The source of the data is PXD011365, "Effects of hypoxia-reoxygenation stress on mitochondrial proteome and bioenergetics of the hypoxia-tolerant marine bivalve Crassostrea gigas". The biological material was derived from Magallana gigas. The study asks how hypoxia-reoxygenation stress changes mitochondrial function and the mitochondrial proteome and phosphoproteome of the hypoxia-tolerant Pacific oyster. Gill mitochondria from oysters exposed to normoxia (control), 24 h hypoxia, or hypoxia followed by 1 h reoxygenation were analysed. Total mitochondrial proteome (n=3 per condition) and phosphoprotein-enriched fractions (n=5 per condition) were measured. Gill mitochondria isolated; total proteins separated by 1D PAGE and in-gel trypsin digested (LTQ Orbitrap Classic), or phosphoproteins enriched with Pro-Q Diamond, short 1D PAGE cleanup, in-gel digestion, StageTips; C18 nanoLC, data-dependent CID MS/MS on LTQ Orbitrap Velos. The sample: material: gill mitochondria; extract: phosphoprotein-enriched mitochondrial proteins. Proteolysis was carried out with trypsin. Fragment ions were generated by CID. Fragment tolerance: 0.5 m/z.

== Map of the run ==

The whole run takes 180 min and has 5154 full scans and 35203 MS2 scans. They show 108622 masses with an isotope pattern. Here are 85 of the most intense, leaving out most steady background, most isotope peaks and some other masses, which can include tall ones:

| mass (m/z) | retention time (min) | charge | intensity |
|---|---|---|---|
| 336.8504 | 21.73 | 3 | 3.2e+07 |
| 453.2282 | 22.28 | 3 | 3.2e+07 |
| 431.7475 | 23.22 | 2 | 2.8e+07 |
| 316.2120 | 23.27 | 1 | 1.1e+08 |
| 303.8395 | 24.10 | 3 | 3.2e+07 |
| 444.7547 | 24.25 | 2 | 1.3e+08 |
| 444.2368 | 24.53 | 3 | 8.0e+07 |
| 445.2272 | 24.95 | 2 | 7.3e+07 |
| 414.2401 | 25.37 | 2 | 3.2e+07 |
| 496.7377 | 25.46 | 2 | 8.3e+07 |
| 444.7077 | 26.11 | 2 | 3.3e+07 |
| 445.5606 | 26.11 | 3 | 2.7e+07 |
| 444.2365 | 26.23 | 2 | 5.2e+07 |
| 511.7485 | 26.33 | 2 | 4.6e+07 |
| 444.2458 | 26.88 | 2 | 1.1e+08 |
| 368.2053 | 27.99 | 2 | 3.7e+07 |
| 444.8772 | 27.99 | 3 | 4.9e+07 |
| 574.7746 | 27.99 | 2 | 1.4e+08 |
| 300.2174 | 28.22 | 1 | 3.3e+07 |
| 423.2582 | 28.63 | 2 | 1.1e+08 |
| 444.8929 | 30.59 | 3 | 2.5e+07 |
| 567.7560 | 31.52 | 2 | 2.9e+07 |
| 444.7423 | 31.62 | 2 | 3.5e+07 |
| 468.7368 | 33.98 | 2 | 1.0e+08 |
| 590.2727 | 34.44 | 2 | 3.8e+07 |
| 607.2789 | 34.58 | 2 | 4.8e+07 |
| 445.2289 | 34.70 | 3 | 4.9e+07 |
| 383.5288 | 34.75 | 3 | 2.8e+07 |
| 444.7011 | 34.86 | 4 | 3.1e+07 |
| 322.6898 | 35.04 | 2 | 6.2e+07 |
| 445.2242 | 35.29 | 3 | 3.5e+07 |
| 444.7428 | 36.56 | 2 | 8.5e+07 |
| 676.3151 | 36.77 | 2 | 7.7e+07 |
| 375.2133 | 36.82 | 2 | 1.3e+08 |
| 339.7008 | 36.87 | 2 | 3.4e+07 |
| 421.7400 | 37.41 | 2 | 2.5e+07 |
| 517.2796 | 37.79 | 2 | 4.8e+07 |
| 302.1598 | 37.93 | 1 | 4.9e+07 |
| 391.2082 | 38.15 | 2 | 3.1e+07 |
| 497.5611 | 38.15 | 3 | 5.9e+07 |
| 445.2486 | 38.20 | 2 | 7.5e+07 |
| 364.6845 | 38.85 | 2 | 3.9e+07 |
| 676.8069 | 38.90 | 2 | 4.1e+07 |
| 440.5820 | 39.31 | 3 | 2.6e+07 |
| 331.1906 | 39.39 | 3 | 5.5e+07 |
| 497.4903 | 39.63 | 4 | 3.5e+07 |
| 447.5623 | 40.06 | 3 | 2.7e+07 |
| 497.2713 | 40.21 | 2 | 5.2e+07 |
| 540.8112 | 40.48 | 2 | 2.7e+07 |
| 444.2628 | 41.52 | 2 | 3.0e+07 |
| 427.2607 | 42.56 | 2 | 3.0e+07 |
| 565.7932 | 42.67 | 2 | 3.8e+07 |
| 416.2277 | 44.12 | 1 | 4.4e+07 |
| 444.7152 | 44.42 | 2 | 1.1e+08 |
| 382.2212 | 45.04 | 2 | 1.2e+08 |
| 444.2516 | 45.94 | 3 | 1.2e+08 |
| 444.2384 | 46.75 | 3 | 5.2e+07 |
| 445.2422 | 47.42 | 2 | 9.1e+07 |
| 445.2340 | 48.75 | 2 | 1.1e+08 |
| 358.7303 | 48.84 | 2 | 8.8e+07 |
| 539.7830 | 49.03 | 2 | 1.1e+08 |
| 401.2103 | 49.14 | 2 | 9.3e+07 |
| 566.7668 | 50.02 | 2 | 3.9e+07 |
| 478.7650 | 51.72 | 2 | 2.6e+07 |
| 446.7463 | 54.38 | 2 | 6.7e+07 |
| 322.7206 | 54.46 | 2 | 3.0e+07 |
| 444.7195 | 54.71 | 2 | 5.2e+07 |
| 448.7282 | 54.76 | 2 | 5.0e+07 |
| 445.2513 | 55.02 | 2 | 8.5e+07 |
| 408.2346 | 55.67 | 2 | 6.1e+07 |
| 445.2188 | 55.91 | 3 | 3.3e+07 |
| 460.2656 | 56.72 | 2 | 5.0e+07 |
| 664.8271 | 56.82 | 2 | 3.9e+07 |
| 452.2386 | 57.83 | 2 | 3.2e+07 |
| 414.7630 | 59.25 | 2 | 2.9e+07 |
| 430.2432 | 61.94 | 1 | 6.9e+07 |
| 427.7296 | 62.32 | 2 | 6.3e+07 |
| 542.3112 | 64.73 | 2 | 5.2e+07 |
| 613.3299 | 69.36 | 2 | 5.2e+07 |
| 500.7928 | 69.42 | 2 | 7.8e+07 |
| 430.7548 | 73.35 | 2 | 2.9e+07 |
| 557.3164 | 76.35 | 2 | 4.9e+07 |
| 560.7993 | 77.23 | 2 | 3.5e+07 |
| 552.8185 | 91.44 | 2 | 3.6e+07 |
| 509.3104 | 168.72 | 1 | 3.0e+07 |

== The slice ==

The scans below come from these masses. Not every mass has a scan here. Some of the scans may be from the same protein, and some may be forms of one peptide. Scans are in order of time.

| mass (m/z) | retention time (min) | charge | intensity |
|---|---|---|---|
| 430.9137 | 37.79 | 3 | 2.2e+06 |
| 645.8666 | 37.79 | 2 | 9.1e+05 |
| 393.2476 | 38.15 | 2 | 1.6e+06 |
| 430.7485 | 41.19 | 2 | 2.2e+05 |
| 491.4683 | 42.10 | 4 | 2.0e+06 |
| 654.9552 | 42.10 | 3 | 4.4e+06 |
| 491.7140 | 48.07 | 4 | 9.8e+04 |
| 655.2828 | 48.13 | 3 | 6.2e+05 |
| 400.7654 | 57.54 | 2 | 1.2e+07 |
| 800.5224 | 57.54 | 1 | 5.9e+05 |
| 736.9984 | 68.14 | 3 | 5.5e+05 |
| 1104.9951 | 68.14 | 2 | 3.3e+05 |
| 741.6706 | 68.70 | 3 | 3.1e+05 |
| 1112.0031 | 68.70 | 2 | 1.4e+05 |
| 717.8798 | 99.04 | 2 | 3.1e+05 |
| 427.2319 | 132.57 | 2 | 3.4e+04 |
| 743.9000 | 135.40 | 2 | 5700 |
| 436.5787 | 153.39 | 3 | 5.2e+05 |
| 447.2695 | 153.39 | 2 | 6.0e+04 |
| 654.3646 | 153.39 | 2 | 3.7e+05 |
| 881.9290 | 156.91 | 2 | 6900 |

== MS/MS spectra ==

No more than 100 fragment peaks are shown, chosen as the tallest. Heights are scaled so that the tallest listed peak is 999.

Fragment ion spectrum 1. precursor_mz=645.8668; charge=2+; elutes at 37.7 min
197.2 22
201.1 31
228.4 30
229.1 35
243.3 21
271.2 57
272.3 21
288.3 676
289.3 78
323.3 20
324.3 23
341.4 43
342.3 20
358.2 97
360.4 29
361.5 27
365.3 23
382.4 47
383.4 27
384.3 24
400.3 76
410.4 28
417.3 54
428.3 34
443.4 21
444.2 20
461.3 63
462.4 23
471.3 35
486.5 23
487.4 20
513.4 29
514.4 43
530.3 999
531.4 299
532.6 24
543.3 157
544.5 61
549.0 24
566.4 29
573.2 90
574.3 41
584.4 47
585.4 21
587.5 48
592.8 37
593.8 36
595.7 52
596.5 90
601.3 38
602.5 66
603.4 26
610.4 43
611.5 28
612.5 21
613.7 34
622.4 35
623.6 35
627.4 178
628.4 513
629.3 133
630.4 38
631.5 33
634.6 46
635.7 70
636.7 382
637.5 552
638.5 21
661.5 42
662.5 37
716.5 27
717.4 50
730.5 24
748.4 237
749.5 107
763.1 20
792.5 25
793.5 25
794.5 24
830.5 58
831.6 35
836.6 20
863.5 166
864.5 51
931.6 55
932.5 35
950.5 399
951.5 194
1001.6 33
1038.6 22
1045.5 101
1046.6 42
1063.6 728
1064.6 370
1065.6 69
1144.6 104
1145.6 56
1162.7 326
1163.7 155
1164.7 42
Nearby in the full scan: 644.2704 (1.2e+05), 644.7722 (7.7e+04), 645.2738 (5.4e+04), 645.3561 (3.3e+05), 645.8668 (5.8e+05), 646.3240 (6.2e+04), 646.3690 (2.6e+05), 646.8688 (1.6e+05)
Fragment matches:
mz,ion
461.3,y4
661.5,y6
748.4,y7
863.5,y8
950.5,y9
1063.6,y10
1162.7,y11
341.4,b3
428.3,b4
543.3,b5
717.4,b7
830.5,b8
931.6,b9
1045.5,b10
1144.6,b11
229.1,y2-NH3
730.5,y7-H2O
323.3,b3-H2O
324.3,b3-NH3
400.3,a4
636.7,parent-H2O++
462.4,y4 iso1
544.5,b5 iso1
749.5,y7 iso1
831.6,b8 iso1
864.5,y8 iso1
951.5,y9 iso1
1064.6,y10 iso1
1163.7,y11 iso1
Matches: {"KVLSDSSLTNVK": 0.99}
From: Uncharacterized protein (A0A8W8M9W7, Magallana gigas)

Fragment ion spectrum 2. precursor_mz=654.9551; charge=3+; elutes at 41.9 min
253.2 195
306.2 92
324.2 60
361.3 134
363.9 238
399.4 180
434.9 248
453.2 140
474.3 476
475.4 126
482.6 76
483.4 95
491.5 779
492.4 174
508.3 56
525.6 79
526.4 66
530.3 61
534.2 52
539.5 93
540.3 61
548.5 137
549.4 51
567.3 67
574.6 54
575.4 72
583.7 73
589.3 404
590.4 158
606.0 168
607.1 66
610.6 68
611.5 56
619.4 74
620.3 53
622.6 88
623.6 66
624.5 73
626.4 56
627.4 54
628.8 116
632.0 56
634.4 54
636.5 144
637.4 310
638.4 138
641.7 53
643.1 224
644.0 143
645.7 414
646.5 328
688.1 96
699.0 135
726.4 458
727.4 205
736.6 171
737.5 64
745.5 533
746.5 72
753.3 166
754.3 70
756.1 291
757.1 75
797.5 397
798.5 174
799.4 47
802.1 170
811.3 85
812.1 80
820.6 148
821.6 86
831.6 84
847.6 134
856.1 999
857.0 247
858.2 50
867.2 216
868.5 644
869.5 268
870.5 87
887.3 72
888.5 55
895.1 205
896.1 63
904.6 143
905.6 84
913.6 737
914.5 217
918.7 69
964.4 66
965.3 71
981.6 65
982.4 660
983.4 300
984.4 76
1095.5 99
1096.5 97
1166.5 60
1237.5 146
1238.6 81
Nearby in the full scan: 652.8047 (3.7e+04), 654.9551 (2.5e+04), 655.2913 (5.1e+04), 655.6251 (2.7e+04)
Fragment matches:
mz,ion
361.3,y3
474.3,y4
589.3,y5
726.4,y6
363.9,y6++
797.5,y7
399.4,y7++
868.5,y8
434.9,y8++
981.6,y9
491.5,y9++
606.0,y11++
699.0,y13++
756.1,y14++
820.6,y15++
856.1,y16++
913.6,y17++
253.2,b2
324.2,b3
453.2,b4
567.3,b5
753.3,b7
867.2,b8
982.4,b9
1095.5,b10
548.5,b10++
1166.5,b11
583.7,b11++
1237.5,b12
619.4,b12++
688.1,b13++
745.5,b14++
802.1,b15++
895.1,b17++
904.6,y17-H2O++
306.2,b3-H2O
964.4,b9-H2O
965.3,b9-NH3
736.6,b14-H2O++
475.4,y4 iso1
590.4,y5 iso1
727.4,y6 iso1
754.3,b7 iso1
798.5,y7 iso1
869.5,y8 iso1
983.4,b9 iso1
1238.6,b12 iso1
Matches: {"HDAENGENDIAAHDIGER": 0.99}
From: Uncharacterized protein (A0A8W8M9W7, Magallana gigas)

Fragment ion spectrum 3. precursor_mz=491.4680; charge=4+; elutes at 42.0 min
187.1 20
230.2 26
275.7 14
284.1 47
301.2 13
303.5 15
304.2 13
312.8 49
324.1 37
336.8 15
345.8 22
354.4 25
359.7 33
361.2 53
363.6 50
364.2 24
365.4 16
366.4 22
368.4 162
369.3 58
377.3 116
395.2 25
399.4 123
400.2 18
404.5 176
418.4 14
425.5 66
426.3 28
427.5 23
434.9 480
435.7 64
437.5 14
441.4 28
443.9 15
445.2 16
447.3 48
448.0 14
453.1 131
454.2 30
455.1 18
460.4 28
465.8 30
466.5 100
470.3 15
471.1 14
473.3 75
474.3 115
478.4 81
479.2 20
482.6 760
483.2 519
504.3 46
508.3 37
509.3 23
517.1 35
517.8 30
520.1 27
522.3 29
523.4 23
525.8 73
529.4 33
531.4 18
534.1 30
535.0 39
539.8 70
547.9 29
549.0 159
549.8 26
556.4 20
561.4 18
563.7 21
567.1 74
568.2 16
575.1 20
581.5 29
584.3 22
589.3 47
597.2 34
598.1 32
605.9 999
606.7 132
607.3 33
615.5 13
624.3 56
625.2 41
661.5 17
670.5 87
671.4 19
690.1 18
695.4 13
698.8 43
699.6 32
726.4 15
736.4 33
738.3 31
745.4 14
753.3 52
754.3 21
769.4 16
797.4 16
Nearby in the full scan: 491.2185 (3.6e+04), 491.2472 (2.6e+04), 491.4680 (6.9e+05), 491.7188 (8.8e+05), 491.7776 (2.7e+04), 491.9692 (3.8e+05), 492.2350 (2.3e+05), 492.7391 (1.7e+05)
Same neutral mass as scan 2, at another charge and at about the same time. Shared peaks include that scan's b7, y3, y4, y5, y7++, y8++, y11++ and y13++.
Fragment matches:
mz,ion
361.2,y3
474.3,y4
589.3,y5
399.4,y7++
434.9,y8++
549.0,y10++
605.9,y11++
404.5,y11+++
670.5,y12++
698.8,y13++
466.5,y13+++
324.1,b3
453.1,b4
624.3,b6
753.3,b7
377.3,b7++
454.2,b4 iso1
754.3,b7 iso1
Matches: {"HDAENGENDIAAHDIGER": 0.99}
From: Uncharacterized protein (A0A8W8M9W7, Magallana gigas)

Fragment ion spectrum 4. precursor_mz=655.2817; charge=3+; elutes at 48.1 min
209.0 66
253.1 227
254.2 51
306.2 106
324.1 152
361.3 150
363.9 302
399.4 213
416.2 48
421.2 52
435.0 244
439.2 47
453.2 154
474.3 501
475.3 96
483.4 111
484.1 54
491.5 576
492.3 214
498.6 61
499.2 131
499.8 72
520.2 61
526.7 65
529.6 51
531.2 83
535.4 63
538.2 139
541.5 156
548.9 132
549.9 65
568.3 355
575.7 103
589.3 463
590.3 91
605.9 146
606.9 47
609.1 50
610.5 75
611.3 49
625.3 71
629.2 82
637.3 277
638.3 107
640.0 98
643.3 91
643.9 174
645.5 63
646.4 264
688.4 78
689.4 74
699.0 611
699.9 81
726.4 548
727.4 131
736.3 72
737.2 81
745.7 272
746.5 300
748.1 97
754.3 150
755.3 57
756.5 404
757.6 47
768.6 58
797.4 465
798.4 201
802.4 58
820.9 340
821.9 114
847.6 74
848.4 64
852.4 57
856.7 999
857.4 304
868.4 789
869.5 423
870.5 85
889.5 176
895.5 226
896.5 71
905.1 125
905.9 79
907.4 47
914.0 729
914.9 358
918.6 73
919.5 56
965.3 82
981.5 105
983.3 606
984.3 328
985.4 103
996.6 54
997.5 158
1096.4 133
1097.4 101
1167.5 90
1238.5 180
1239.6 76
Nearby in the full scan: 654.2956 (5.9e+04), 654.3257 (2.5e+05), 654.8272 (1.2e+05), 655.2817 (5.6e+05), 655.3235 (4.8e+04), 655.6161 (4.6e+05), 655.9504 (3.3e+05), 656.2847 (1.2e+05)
Compared with scan 2, this peptide measures about 0.98 Da heavier. Recurring here: scan 2's y8, y9, y9++, y11++, y13++, y14++, y15++ and y17++.
Fragment matches:
mz,ion
361.3,y3
474.3,y4
589.3,y5
726.4,y6
363.9,y6++
797.4,y7
399.4,y7++
868.4,y8
981.5,y9
491.5,y9++
605.9,y11++
699.0,y13++
756.5,y14++
820.9,y15++
856.7,y16++
914.0,y17++
253.1,b2
324.1,b3
453.2,b4
568.3,b5
625.3,b6
754.3,b7
983.3,b9
1096.4,b10
1167.5,b11
1238.5,b12
688.4,b13++
745.7,b14++
802.4,b15++
895.5,b17++
306.2,b3-H2O
736.3,b7-H2O
965.3,b9-H2O
483.4,b9-H2O++
435.0,y8++ or b8++
548.9,y10++ or b10++
475.3,y4 iso1
590.3,y5 iso1
727.4,y6 iso1
755.3,b7 iso1
798.4,y7 iso1
869.5,y8 iso1
984.3,b9 iso1
1097.4,b10 iso1
1239.6,b12 iso1
Matches: {"HDAEN[Deamidated]GENDIAAHDIGER": 0.99}
From: Uncharacterized protein (A0A8W8M9W7, Magallana gigas)

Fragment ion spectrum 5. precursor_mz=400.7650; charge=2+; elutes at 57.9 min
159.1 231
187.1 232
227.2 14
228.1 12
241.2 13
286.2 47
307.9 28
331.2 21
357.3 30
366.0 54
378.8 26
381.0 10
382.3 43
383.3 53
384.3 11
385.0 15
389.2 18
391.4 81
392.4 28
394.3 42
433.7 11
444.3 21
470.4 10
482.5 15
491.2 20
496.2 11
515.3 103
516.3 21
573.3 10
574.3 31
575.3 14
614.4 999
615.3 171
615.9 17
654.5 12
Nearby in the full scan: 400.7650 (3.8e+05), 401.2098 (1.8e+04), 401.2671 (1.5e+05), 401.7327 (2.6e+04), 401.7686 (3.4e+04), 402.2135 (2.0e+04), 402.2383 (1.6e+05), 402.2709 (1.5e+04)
Fragment matches:
mz,ion
331.2,y3
444.3,y4
515.3,y5
614.4,y6
307.9,y6++
187.1,b2
286.2,b3
159.1,a2
391.4,parent-H2O++
516.3,y5 iso1
615.3,y6 iso1
Matches: {"SVVALIAK": 0.99}
From: Uncharacterized protein (A0A8W8M9W7, Magallana gigas)

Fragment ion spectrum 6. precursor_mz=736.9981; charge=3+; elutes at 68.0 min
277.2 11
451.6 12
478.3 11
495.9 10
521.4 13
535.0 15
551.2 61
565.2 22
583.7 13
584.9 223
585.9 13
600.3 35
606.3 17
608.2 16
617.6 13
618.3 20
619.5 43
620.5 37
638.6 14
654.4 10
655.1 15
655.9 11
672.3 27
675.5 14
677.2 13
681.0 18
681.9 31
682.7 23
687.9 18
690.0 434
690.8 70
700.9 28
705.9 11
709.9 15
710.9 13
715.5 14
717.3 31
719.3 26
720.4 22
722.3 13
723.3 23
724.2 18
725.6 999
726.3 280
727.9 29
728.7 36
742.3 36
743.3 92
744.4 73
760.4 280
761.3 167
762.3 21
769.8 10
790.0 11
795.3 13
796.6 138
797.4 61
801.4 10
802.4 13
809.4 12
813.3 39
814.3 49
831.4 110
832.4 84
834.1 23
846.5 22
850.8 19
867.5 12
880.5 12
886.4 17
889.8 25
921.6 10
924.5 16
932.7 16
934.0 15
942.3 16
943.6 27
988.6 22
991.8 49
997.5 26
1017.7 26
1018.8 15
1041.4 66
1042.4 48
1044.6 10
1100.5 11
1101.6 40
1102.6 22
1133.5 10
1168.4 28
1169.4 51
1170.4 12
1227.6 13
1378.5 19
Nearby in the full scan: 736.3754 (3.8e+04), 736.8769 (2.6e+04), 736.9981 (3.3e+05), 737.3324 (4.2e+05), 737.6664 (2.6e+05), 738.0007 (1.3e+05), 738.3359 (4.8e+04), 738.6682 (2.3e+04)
Fragment matches:
mz,ion
1168.4,y10
584.9,y10++
690.0,y12++
725.6,y13++
796.6,y15++
997.5,y19++
760.4,b8
831.4,b9
1041.4,b11
600.3,b6-H2O
672.3,b7-NH3
742.3,b8-H2O
743.3,b8-NH3
813.3,b9-H2O
814.3,b9-NH3
761.3,b8 iso1
1042.4,b11 iso1
Matches: {"NTESSVAAAPLPEGYNDGC[Carbamidomethyl]TR": 0.99}
From: Uncharacterized protein (A0A8W8M9W7, Magallana gigas)

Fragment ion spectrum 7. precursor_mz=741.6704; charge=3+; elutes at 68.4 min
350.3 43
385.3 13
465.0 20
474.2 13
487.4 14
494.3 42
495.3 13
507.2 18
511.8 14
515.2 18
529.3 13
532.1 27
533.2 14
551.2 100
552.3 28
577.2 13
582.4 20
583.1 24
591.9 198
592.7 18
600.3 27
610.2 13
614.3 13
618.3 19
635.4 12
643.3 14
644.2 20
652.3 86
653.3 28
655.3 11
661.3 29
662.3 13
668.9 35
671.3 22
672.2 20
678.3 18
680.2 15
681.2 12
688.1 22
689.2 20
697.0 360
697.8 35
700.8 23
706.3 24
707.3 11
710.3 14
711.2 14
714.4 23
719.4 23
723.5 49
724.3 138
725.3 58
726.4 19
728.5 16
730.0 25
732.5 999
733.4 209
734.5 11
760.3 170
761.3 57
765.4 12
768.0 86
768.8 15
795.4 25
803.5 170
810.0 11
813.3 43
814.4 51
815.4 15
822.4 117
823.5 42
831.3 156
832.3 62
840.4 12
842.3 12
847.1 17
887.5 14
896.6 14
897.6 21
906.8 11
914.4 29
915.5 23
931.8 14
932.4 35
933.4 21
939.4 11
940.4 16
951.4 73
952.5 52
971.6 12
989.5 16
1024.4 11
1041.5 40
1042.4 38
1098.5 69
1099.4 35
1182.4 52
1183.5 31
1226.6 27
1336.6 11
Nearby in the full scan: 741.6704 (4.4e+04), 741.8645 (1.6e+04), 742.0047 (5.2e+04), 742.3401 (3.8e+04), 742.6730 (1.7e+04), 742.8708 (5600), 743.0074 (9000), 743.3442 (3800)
Fragment matches:
mz,ion
1182.4,y10
591.9,y10++
697.0,y12++
732.5,y13++
768.0,y14++
803.5,y15++
760.3,b8
831.3,b9
1041.5,b11
600.3,b6-H2O
671.3,b7-H2O
813.3,b9-H2O
814.4,b9-NH3
761.3,b8 iso1
815.4,b9-NH3 iso1
832.3,b9 iso1
1183.5,y10 iso1
Matches: {"NTESSVAAAPLPEGYNDGC[Propionamide]TR": 0.35}
From: Uncharacterized protein (A0A8W8M9W7, Magallana gigas), if the peptide is right

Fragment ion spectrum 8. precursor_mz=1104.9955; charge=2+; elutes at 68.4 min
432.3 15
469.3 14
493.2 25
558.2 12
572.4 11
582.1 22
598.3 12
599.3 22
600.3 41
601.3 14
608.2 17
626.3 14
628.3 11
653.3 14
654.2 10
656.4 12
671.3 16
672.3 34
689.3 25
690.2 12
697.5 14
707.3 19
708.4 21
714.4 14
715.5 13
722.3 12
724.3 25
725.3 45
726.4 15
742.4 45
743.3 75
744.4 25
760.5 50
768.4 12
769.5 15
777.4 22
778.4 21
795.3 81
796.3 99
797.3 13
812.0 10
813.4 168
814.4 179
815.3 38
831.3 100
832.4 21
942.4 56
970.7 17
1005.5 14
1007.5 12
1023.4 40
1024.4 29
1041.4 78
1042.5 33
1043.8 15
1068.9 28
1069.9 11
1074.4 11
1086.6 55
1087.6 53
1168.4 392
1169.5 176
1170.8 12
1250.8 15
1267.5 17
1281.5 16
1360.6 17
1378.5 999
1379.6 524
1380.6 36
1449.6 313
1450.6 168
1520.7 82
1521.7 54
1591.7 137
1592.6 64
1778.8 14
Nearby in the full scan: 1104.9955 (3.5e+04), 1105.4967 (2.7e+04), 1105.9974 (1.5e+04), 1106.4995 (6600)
Same neutral mass as scan 6, in a different charge state and at about the same time. Recurring here: scan 6's b8, b9, b11, y10, y13++ and y15++.
Fragment matches:
mz,ion
493.2,y4
608.2,y5
942.4,y8
1168.4,y10
1378.5,y12
1449.6,y13
725.3,y13++
1520.7,y14
1591.7,y15
796.3,y15++
689.3,b7
760.5,b8
831.3,b9
1041.4,b11
600.3,b6-H2O
672.3,b7-NH3
742.4,b8-H2O
743.3,b8-NH3
813.4,b9-H2O
814.4,b9-NH3
1023.4,b11-H2O
690.2,b7 iso1
744.4,b8-NH3 iso1
815.3,b9-NH3 iso1
832.4,b9 iso1
1042.5,b11 iso1
1169.5,y10 iso1
1379.6,y12 iso1
1450.6,y13 iso1
1521.7,y14 iso1
1592.6,y15 iso1
Matches: {"NTESSVAAAPLPEGYNDGC[Carbamidomethyl]TR": 0.99}
From: Uncharacterized protein (A0A8W8M9W7, Magallana gigas)

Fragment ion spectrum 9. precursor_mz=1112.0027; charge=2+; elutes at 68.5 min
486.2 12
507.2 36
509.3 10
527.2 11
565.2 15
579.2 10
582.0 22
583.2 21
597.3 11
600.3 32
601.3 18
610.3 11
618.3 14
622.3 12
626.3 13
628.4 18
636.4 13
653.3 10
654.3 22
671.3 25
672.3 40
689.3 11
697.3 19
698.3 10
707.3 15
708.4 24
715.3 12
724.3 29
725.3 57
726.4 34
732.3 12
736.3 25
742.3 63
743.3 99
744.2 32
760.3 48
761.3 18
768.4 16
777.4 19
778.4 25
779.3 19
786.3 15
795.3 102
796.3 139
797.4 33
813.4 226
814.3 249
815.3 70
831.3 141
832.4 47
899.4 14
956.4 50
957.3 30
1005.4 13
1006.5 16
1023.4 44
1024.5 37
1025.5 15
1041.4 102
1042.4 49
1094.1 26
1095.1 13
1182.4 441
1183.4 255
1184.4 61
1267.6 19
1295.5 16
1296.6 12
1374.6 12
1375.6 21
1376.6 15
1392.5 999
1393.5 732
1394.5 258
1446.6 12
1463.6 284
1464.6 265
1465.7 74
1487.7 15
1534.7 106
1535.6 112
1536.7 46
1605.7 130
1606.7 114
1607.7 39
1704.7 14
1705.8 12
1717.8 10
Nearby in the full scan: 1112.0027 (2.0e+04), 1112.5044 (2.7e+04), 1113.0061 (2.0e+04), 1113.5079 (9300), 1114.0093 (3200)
Against scan 8, this peptide measures about 14.01 Da heavier. The peaks in common include scan 8's b8, b9 and b11. Moved by the same mass: scan 8's y4 to 507.2, y8 to 956.4, y10 to 1182.4, y12 to 1392.5, y13 to 1463.6.
Fragment matches:
mz,ion
507.2,y4
736.3,y6
956.4,y8
1182.4,y10
1392.5,y12
1463.6,y13
1534.7,y14
1605.7,y15
760.3,b8
831.3,b9
1041.4,b11
1267.6,b13
1487.7,b15
1375.6,y12-NH3
600.3,b6-H2O
671.3,b7-H2O
672.3,b7-NH3
742.3,b8-H2O
743.3,b8-NH3
813.4,b9-H2O
814.3,b9-NH3
1023.4,b11-H2O
744.2,b8-NH3 iso1
761.3,b8 iso1
815.3,b9-NH3 iso1
832.4,b9 iso1
957.3,y8 iso1
1042.4,b11 iso1
1183.4,y10 iso1
1376.6,y12-NH3 iso1
1393.5,y12 iso1
1464.6,y13 iso1
1535.6,y14 iso1
1606.7,y15 iso1
Matches: {"NTESSVAAAPLPEGYNDGC[Carbamidomethyl]TR[Methyl]": 0.60, "NTESSVAAAPLPEGYND[Methyl]GC[Carbamidomethyl]TR": 0.25}
From: Uncharacterized protein (A0A8W8M9W7, Magallana gigas)

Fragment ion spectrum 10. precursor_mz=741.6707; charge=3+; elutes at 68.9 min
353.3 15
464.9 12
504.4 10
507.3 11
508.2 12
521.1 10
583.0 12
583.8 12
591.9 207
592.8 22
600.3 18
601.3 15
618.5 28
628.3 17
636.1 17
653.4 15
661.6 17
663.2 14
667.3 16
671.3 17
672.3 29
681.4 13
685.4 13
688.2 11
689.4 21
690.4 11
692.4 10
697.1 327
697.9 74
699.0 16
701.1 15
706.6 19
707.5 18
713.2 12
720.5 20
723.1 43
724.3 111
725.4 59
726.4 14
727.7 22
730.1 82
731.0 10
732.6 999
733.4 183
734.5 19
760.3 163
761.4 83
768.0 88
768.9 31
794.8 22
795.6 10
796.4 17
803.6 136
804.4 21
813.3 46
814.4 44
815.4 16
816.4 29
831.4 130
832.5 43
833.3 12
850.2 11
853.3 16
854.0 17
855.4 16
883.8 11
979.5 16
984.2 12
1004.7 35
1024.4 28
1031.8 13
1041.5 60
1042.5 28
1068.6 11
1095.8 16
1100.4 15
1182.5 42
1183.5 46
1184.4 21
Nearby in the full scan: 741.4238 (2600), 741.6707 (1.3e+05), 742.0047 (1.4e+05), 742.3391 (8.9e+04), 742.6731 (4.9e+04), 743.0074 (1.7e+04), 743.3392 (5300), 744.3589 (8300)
Fragment matches:
mz,ion
1182.5,y10
591.9,y10++
697.1,y12++
732.6,y13++
768.0,y14++
803.6,y15++
1004.7,y19++
689.4,b7
760.3,b8
831.4,b9
1041.5,b11
672.3,b7-NH3
813.3,b9-H2O
690.4,b7 iso1
761.4,b8 iso1
832.5,b9 iso1
1042.5,b11 iso1
Matches: {"NTESSVAAAPLPEGYND[Methyl]GC[Carbamidomethyl]TR": 0.25, "NTESSVAAAPLPE[Methyl]GYNDGC[Carbamidomethyl]TR": 0.10, "NTESSVAAAPLPEGYNDGC[Carbamidomethyl]TR[Methyl]": 0.05}
From: Uncharacterized protein (A0A8W8M9W7, Magallana gigas), if the peptide is right

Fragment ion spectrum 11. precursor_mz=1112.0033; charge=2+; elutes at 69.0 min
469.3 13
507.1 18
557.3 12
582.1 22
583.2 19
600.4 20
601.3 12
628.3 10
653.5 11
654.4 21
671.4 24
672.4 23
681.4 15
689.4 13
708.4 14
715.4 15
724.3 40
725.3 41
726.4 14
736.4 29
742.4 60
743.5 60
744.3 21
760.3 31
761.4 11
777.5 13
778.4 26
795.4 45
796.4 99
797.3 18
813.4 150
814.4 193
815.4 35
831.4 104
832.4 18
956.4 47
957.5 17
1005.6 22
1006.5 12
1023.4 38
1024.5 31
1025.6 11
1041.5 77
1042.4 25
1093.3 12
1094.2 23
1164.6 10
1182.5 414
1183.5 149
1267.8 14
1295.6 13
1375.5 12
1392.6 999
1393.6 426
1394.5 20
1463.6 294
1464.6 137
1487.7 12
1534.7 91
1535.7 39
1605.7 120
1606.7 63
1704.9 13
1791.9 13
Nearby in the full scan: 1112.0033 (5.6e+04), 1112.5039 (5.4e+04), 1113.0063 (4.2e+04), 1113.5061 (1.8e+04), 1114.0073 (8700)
Compared with scan 8, this peptide measures about 14.02 Da heavier. Shared peaks include scan 8's b8, b9 and b11. Shifted by that mass: scan 8's y8 to 956.4, y10 to 1182.5, y12 to 1392.6, y13 to 1463.6, y14 to 1534.7.
Fragment matches:
mz,ion
736.4,y6
956.4,y8
1182.5,y10
1392.6,y12
1463.6,y13
1534.7,y14
1605.7,y15
760.3,b8
831.4,b9
1041.5,b11
1487.7,b15
671.4,b7-H2O
742.4,b8-H2O
743.5,b8-NH3
813.4,b9-H2O
814.4,b9-NH3
1023.4,b11-H2O
744.3,b8-NH3 iso1
761.4,b8 iso1
815.4,b9-NH3 iso1
832.4,b9 iso1
957.5,y8 iso1
1042.4,b11 iso1
1183.5,y10 iso1
1393.6,y12 iso1
1464.6,y13 iso1
1535.7,y14 iso1
1606.7,y15 iso1
Matches: {"NTESSVAAAPLPEGYNDGC[Carbamidomethyl]TR[Methyl]": 0.60, "NTESSVAAAPLPEGYND[Methyl]GC[Carbamidomethyl]TR": 0.25}
From: Uncharacterized protein (A0A8W8M9W7, Magallana gigas)

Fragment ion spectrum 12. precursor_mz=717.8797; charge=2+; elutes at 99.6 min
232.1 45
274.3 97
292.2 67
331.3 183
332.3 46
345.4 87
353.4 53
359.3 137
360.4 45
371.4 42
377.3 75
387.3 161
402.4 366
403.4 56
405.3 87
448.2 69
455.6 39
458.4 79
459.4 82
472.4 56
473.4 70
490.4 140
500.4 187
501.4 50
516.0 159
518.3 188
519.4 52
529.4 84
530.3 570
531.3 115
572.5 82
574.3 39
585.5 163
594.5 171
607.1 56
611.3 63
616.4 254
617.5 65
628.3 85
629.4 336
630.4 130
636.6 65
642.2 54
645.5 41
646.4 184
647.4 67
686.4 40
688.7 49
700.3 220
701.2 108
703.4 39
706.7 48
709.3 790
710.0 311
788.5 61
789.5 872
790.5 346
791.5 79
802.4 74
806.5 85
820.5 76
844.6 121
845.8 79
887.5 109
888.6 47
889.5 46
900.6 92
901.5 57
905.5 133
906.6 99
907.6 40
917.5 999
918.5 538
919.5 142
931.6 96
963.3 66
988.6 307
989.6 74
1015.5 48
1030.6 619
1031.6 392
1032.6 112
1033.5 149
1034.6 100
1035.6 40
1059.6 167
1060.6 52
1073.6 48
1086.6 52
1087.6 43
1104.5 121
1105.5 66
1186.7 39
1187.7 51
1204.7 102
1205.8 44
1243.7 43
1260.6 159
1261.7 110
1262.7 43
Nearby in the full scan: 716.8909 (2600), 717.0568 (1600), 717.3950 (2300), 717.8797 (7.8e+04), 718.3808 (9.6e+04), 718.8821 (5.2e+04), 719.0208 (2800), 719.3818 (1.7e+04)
Fragment matches:
mz,ion
274.3,y2
331.3,y3
402.4,y4
530.3,y5
629.4,y6
789.5,y7
917.5,y8
459.4,y8++
1030.6,y9
516.0,y9++
572.5,y10++
292.2,b3
405.3,b4
518.3,b5
646.4,b6
806.5,b7
905.5,b8
1033.5,b9
1104.5,b10
1260.6,b12
387.3,b4-H2O
500.4,b5-H2O
628.3,b6-H2O
887.5,b8-H2O
1015.5,b9-H2O
1086.6,b10-H2O
1243.7,b12-NH3
377.3,a4
490.4,a5
709.3,parent-H2O++
403.4,y4 iso1
501.4,b5-H2O iso1
519.4,b5 iso1
531.3,y5 iso1
630.4,y6 iso1
647.4,b6 iso1
790.5,y7 iso1
918.5,y8 iso1
1031.6,y9 iso1
1034.6,b9 iso1
1105.5,b10 iso1
1261.7,b12 iso1
Matches: {"FGSILQC[Carbamidomethyl]VQAGVR": 0.99}
From: Uncharacterized protein (A0A8W8M9W7, Magallana gigas)

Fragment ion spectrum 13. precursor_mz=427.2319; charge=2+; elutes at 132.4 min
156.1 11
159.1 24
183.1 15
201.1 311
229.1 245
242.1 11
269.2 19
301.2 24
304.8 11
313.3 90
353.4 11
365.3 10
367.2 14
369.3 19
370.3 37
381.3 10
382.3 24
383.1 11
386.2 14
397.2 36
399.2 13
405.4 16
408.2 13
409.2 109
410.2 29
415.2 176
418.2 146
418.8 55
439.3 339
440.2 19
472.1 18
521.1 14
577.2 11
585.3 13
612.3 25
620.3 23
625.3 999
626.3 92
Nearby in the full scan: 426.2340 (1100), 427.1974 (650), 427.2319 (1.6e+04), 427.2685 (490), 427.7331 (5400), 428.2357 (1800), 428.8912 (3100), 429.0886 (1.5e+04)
Fragment matches:
mz,ion
382.3,y3
439.3,y4
625.3,y5
313.3,y5++
229.1,b2
415.2,b3
397.2,b3-H2O
201.1,a2
418.2,parent-H2O++
159.1,imm W
440.2,y4 iso1
626.3,y5 iso1
Matches: {"DLWGLIH": 0.99}
From: Uncharacterized protein (A0A8W8M9W7, Magallana gigas)

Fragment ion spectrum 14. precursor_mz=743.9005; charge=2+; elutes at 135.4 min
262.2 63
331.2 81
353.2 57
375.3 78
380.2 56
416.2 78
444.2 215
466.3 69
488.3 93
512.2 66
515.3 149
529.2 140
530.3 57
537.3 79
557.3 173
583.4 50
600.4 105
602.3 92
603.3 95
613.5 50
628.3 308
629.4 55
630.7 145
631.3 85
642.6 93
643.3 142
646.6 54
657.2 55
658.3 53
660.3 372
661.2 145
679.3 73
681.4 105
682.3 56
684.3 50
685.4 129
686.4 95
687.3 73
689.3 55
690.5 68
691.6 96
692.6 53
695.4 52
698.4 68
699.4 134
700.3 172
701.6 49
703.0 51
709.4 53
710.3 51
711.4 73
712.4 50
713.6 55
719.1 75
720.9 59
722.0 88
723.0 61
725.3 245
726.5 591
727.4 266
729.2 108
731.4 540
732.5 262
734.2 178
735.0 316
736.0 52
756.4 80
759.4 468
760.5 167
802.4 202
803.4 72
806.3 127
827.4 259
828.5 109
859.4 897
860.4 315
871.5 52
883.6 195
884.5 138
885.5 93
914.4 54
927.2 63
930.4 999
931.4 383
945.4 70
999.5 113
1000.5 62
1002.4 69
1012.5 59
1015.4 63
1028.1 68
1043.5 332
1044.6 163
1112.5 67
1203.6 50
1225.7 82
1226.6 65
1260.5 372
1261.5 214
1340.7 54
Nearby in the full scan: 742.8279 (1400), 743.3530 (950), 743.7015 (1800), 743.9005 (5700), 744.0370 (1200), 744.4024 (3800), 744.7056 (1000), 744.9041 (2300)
Fragment matches:
mz,ion
262.2,y2
375.3,y3
488.3,y4
603.3,y5
660.3,y6
731.4,y7
802.4,y8
859.4,y9
930.4,y10
1043.5,y11
1203.6,y12
602.3,y12++
1260.5,y13
630.7,y13++
444.2,b4
557.3,b5
628.3,b6
685.4,b7
756.4,b8
827.4,b9
999.5,b11
1112.5,b12
1225.7,b13
1340.7,b14
643.3,y6-NH3
416.2,a4
529.2,a5
600.4,a6
735.0,parent-H2O++
629.4,b6 iso1
661.2,y6 iso1
732.5,y7 iso1
803.4,y8 iso1
828.5,b9 iso1
860.4,y9 iso1
931.4,y10 iso1
1000.5,b11 iso1
1044.6,y11 iso1
1226.6,b13 iso1
1261.5,y13 iso1
Matches: {"ILGC[Carbamidomethyl]IAGAAGDLLDK": 0.99}
From: Uncharacterized protein (A0A8W8M9W7, Magallana gigas)

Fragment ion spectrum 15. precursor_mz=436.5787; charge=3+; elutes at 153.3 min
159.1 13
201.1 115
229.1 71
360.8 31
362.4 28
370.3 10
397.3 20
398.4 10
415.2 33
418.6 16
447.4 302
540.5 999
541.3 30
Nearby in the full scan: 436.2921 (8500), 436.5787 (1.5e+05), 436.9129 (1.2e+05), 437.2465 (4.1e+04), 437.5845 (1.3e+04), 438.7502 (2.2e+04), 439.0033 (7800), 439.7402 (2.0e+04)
Relative to scan 13, the neutral mass is about 454.27 Da heavier. The peaks in common include that scan's b2 and b3. Shifted by that mass, divided by the ion's charge: scan 13's y5++ to 540.5 (y9++ here).
Fragment matches:
mz,ion
362.4,y6++
447.4,y8++
540.5,y9++
360.8,y9+++
229.1,b2
415.2,b3
201.1,a2
159.1,imm W
Matches: {"DLWGLIHAINR": 0.90}
From: Uncharacterized protein (A0A8W8M9W7, Magallana gigas)

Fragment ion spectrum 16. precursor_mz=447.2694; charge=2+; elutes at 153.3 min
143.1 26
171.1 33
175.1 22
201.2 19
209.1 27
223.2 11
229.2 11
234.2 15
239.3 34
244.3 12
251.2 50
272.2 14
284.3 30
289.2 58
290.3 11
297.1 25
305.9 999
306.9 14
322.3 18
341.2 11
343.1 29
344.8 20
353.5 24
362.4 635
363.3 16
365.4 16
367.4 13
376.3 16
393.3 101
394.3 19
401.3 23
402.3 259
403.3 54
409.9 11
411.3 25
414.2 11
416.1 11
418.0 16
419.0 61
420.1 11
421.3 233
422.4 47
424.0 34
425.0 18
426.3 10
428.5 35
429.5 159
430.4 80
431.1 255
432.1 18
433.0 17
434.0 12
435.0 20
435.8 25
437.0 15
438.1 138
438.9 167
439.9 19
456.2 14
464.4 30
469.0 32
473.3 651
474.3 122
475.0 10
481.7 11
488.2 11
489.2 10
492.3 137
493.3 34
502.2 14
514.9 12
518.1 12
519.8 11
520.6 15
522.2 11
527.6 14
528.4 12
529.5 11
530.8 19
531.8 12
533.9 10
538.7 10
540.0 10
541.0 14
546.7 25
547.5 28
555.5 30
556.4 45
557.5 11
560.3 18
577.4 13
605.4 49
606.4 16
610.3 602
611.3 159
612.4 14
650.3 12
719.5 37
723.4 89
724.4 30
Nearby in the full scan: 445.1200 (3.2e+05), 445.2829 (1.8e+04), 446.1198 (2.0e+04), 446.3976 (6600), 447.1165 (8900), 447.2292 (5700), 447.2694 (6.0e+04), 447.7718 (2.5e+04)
Fragment matches:
mz,ion
175.1,y1
289.2,y2
402.3,y3
473.3,y4
610.3,y5
305.9,y5++
723.4,y6
362.4,y6++
171.1,b2
284.3,b3
421.3,b4
492.3,b5
605.4,b6
719.5,b7
143.1,a2
438.1,parent-H2O++
422.4,b4 iso1
493.3,b5 iso1
606.4,b6 iso1
611.3,y5 iso1
724.4,y6 iso1
Matches: {"GLIHAINR": 0.99}
From: Uncharacterized protein (A0A8W8M9W7, Magallana gigas)

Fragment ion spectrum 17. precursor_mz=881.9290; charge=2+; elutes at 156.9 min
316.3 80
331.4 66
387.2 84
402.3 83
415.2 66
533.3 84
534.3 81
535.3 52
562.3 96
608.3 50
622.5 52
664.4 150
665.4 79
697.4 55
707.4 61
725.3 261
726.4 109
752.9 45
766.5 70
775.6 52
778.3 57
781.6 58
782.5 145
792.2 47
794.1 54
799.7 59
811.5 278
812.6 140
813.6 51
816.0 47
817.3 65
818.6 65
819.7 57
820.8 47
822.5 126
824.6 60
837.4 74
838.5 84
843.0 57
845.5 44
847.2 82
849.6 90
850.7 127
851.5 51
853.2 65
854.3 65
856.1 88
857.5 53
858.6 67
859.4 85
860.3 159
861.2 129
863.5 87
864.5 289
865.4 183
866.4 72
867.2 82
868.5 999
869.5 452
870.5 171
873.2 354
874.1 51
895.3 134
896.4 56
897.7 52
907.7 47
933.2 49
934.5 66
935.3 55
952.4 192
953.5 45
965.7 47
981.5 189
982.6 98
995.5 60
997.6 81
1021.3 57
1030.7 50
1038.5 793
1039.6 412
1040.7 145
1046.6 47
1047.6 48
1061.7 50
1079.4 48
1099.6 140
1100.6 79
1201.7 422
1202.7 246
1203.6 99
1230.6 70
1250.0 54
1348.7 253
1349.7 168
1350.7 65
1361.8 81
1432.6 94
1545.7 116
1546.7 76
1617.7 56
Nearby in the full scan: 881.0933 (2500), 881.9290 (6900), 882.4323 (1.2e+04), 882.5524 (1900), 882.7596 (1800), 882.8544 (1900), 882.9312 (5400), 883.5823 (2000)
Fragment matches:
mz,ion
402.3,y4
533.3,y5
664.4,y6
811.5,y7
868.5,y8
981.5,y9
1038.5,y10
1201.7,y11
1348.7,y12
316.3,b3
415.2,b4
562.3,b5
725.3,b6
895.3,b8
952.4,b9
1099.6,b10
1230.6,b11
1432.6,b13
707.4,b6-H2O
934.5,b9-H2O
387.2,a4
697.4,a6
873.2,parent-H2O++
665.4,y6 iso1
726.4,b6 iso1
812.6,y7 iso1
869.5,y8 iso1
896.4,b8 iso1
953.5,b9 iso1
982.6,y9 iso1
1039.6,y10 iso1
1100.6,b10 iso1
1202.7,y11 iso1
1349.7,y12 iso1
Matches: {"AEDVFYGLGFMMALAK": 0.99}
From: Uncharacterized protein (A0A8W8M9W7, Magallana gigas)

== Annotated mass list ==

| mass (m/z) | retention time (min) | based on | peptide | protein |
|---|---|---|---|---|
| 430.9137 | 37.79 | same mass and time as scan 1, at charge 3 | KVLSDSSLTNVK | Uncharacterized protein (A0A8W8M9W7) |
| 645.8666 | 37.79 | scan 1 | KVLSDSSLTNVK | Uncharacterized protein (A0A8W8M9W7) |
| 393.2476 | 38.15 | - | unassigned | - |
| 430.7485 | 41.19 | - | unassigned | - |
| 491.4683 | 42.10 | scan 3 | HDAENGENDIAAHDIGER | Uncharacterized protein (A0A8W8M9W7) |
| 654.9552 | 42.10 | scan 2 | HDAENGENDIAAHDIGER | Uncharacterized protein (A0A8W8M9W7) |
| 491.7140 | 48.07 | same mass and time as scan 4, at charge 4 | HDAEN[Deamidated]GENDIAAHDIGER | Uncharacterized protein (A0A8W8M9W7) |
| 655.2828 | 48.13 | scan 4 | HDAEN[Deamidated]GENDIAAHDIGER | Uncharacterized protein (A0A8W8M9W7) |
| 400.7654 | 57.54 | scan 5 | SVVALIAK | Uncharacterized protein (A0A8W8M9W7) |
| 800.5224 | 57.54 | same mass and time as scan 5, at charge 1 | SVVALIAK | Uncharacterized protein (A0A8W8M9W7) |
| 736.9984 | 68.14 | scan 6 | NTESSVAAAPLPEGYNDGC[Carbamidomethyl]TR | Uncharacterized protein (A0A8W8M9W7) |
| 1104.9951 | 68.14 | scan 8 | NTESSVAAAPLPEGYNDGC[Carbamidomethyl]TR | Uncharacterized protein (A0A8W8M9W7) |
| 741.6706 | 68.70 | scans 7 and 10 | NTESSVAAAPLPEGYNDGC[Propionamide]TR (only a guess) | Uncharacterized protein (A0A8W8M9W7), if the peptide is right |
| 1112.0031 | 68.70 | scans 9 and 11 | NTESSVAAAPLPEGYNDGC[Carbamidomethyl]TR[Methyl] (site uncertain) | Uncharacterized protein (A0A8W8M9W7) |
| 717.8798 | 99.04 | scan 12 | FGSILQC[Carbamidomethyl]VQAGVR | Uncharacterized protein (A0A8W8M9W7) |
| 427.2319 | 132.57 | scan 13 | DLWGLIH | Uncharacterized protein (A0A8W8M9W7) |
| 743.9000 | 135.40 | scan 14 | ILGC[Carbamidomethyl]IAGAAGDLLDK | Uncharacterized protein (A0A8W8M9W7) |
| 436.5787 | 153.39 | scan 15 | DLWGLIHAINR | Uncharacterized protein (A0A8W8M9W7) |
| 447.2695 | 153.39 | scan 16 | GLIHAINR | Uncharacterized protein (A0A8W8M9W7) |
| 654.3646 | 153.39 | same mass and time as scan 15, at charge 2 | DLWGLIHAINR | Uncharacterized protein (A0A8W8M9W7) |
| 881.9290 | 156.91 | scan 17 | AEDVFYGLGFMMALAK | Uncharacterized protein (A0A8W8M9W7) |

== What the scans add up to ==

- Scans 1, 2, 3, 4, 5, 6, 8, 9, 11, 12, 13, 14, 15, 16 and 17: 10 peptides of Uncharacterized protein (A0A8W8M9W7, Magallana gigas). These scans cover residues 77-110, 127-139, 143-154, 221-231, 262-282, 298-312 and 327-334 of its 388 residues. Scans 7 and 10 may belong here too.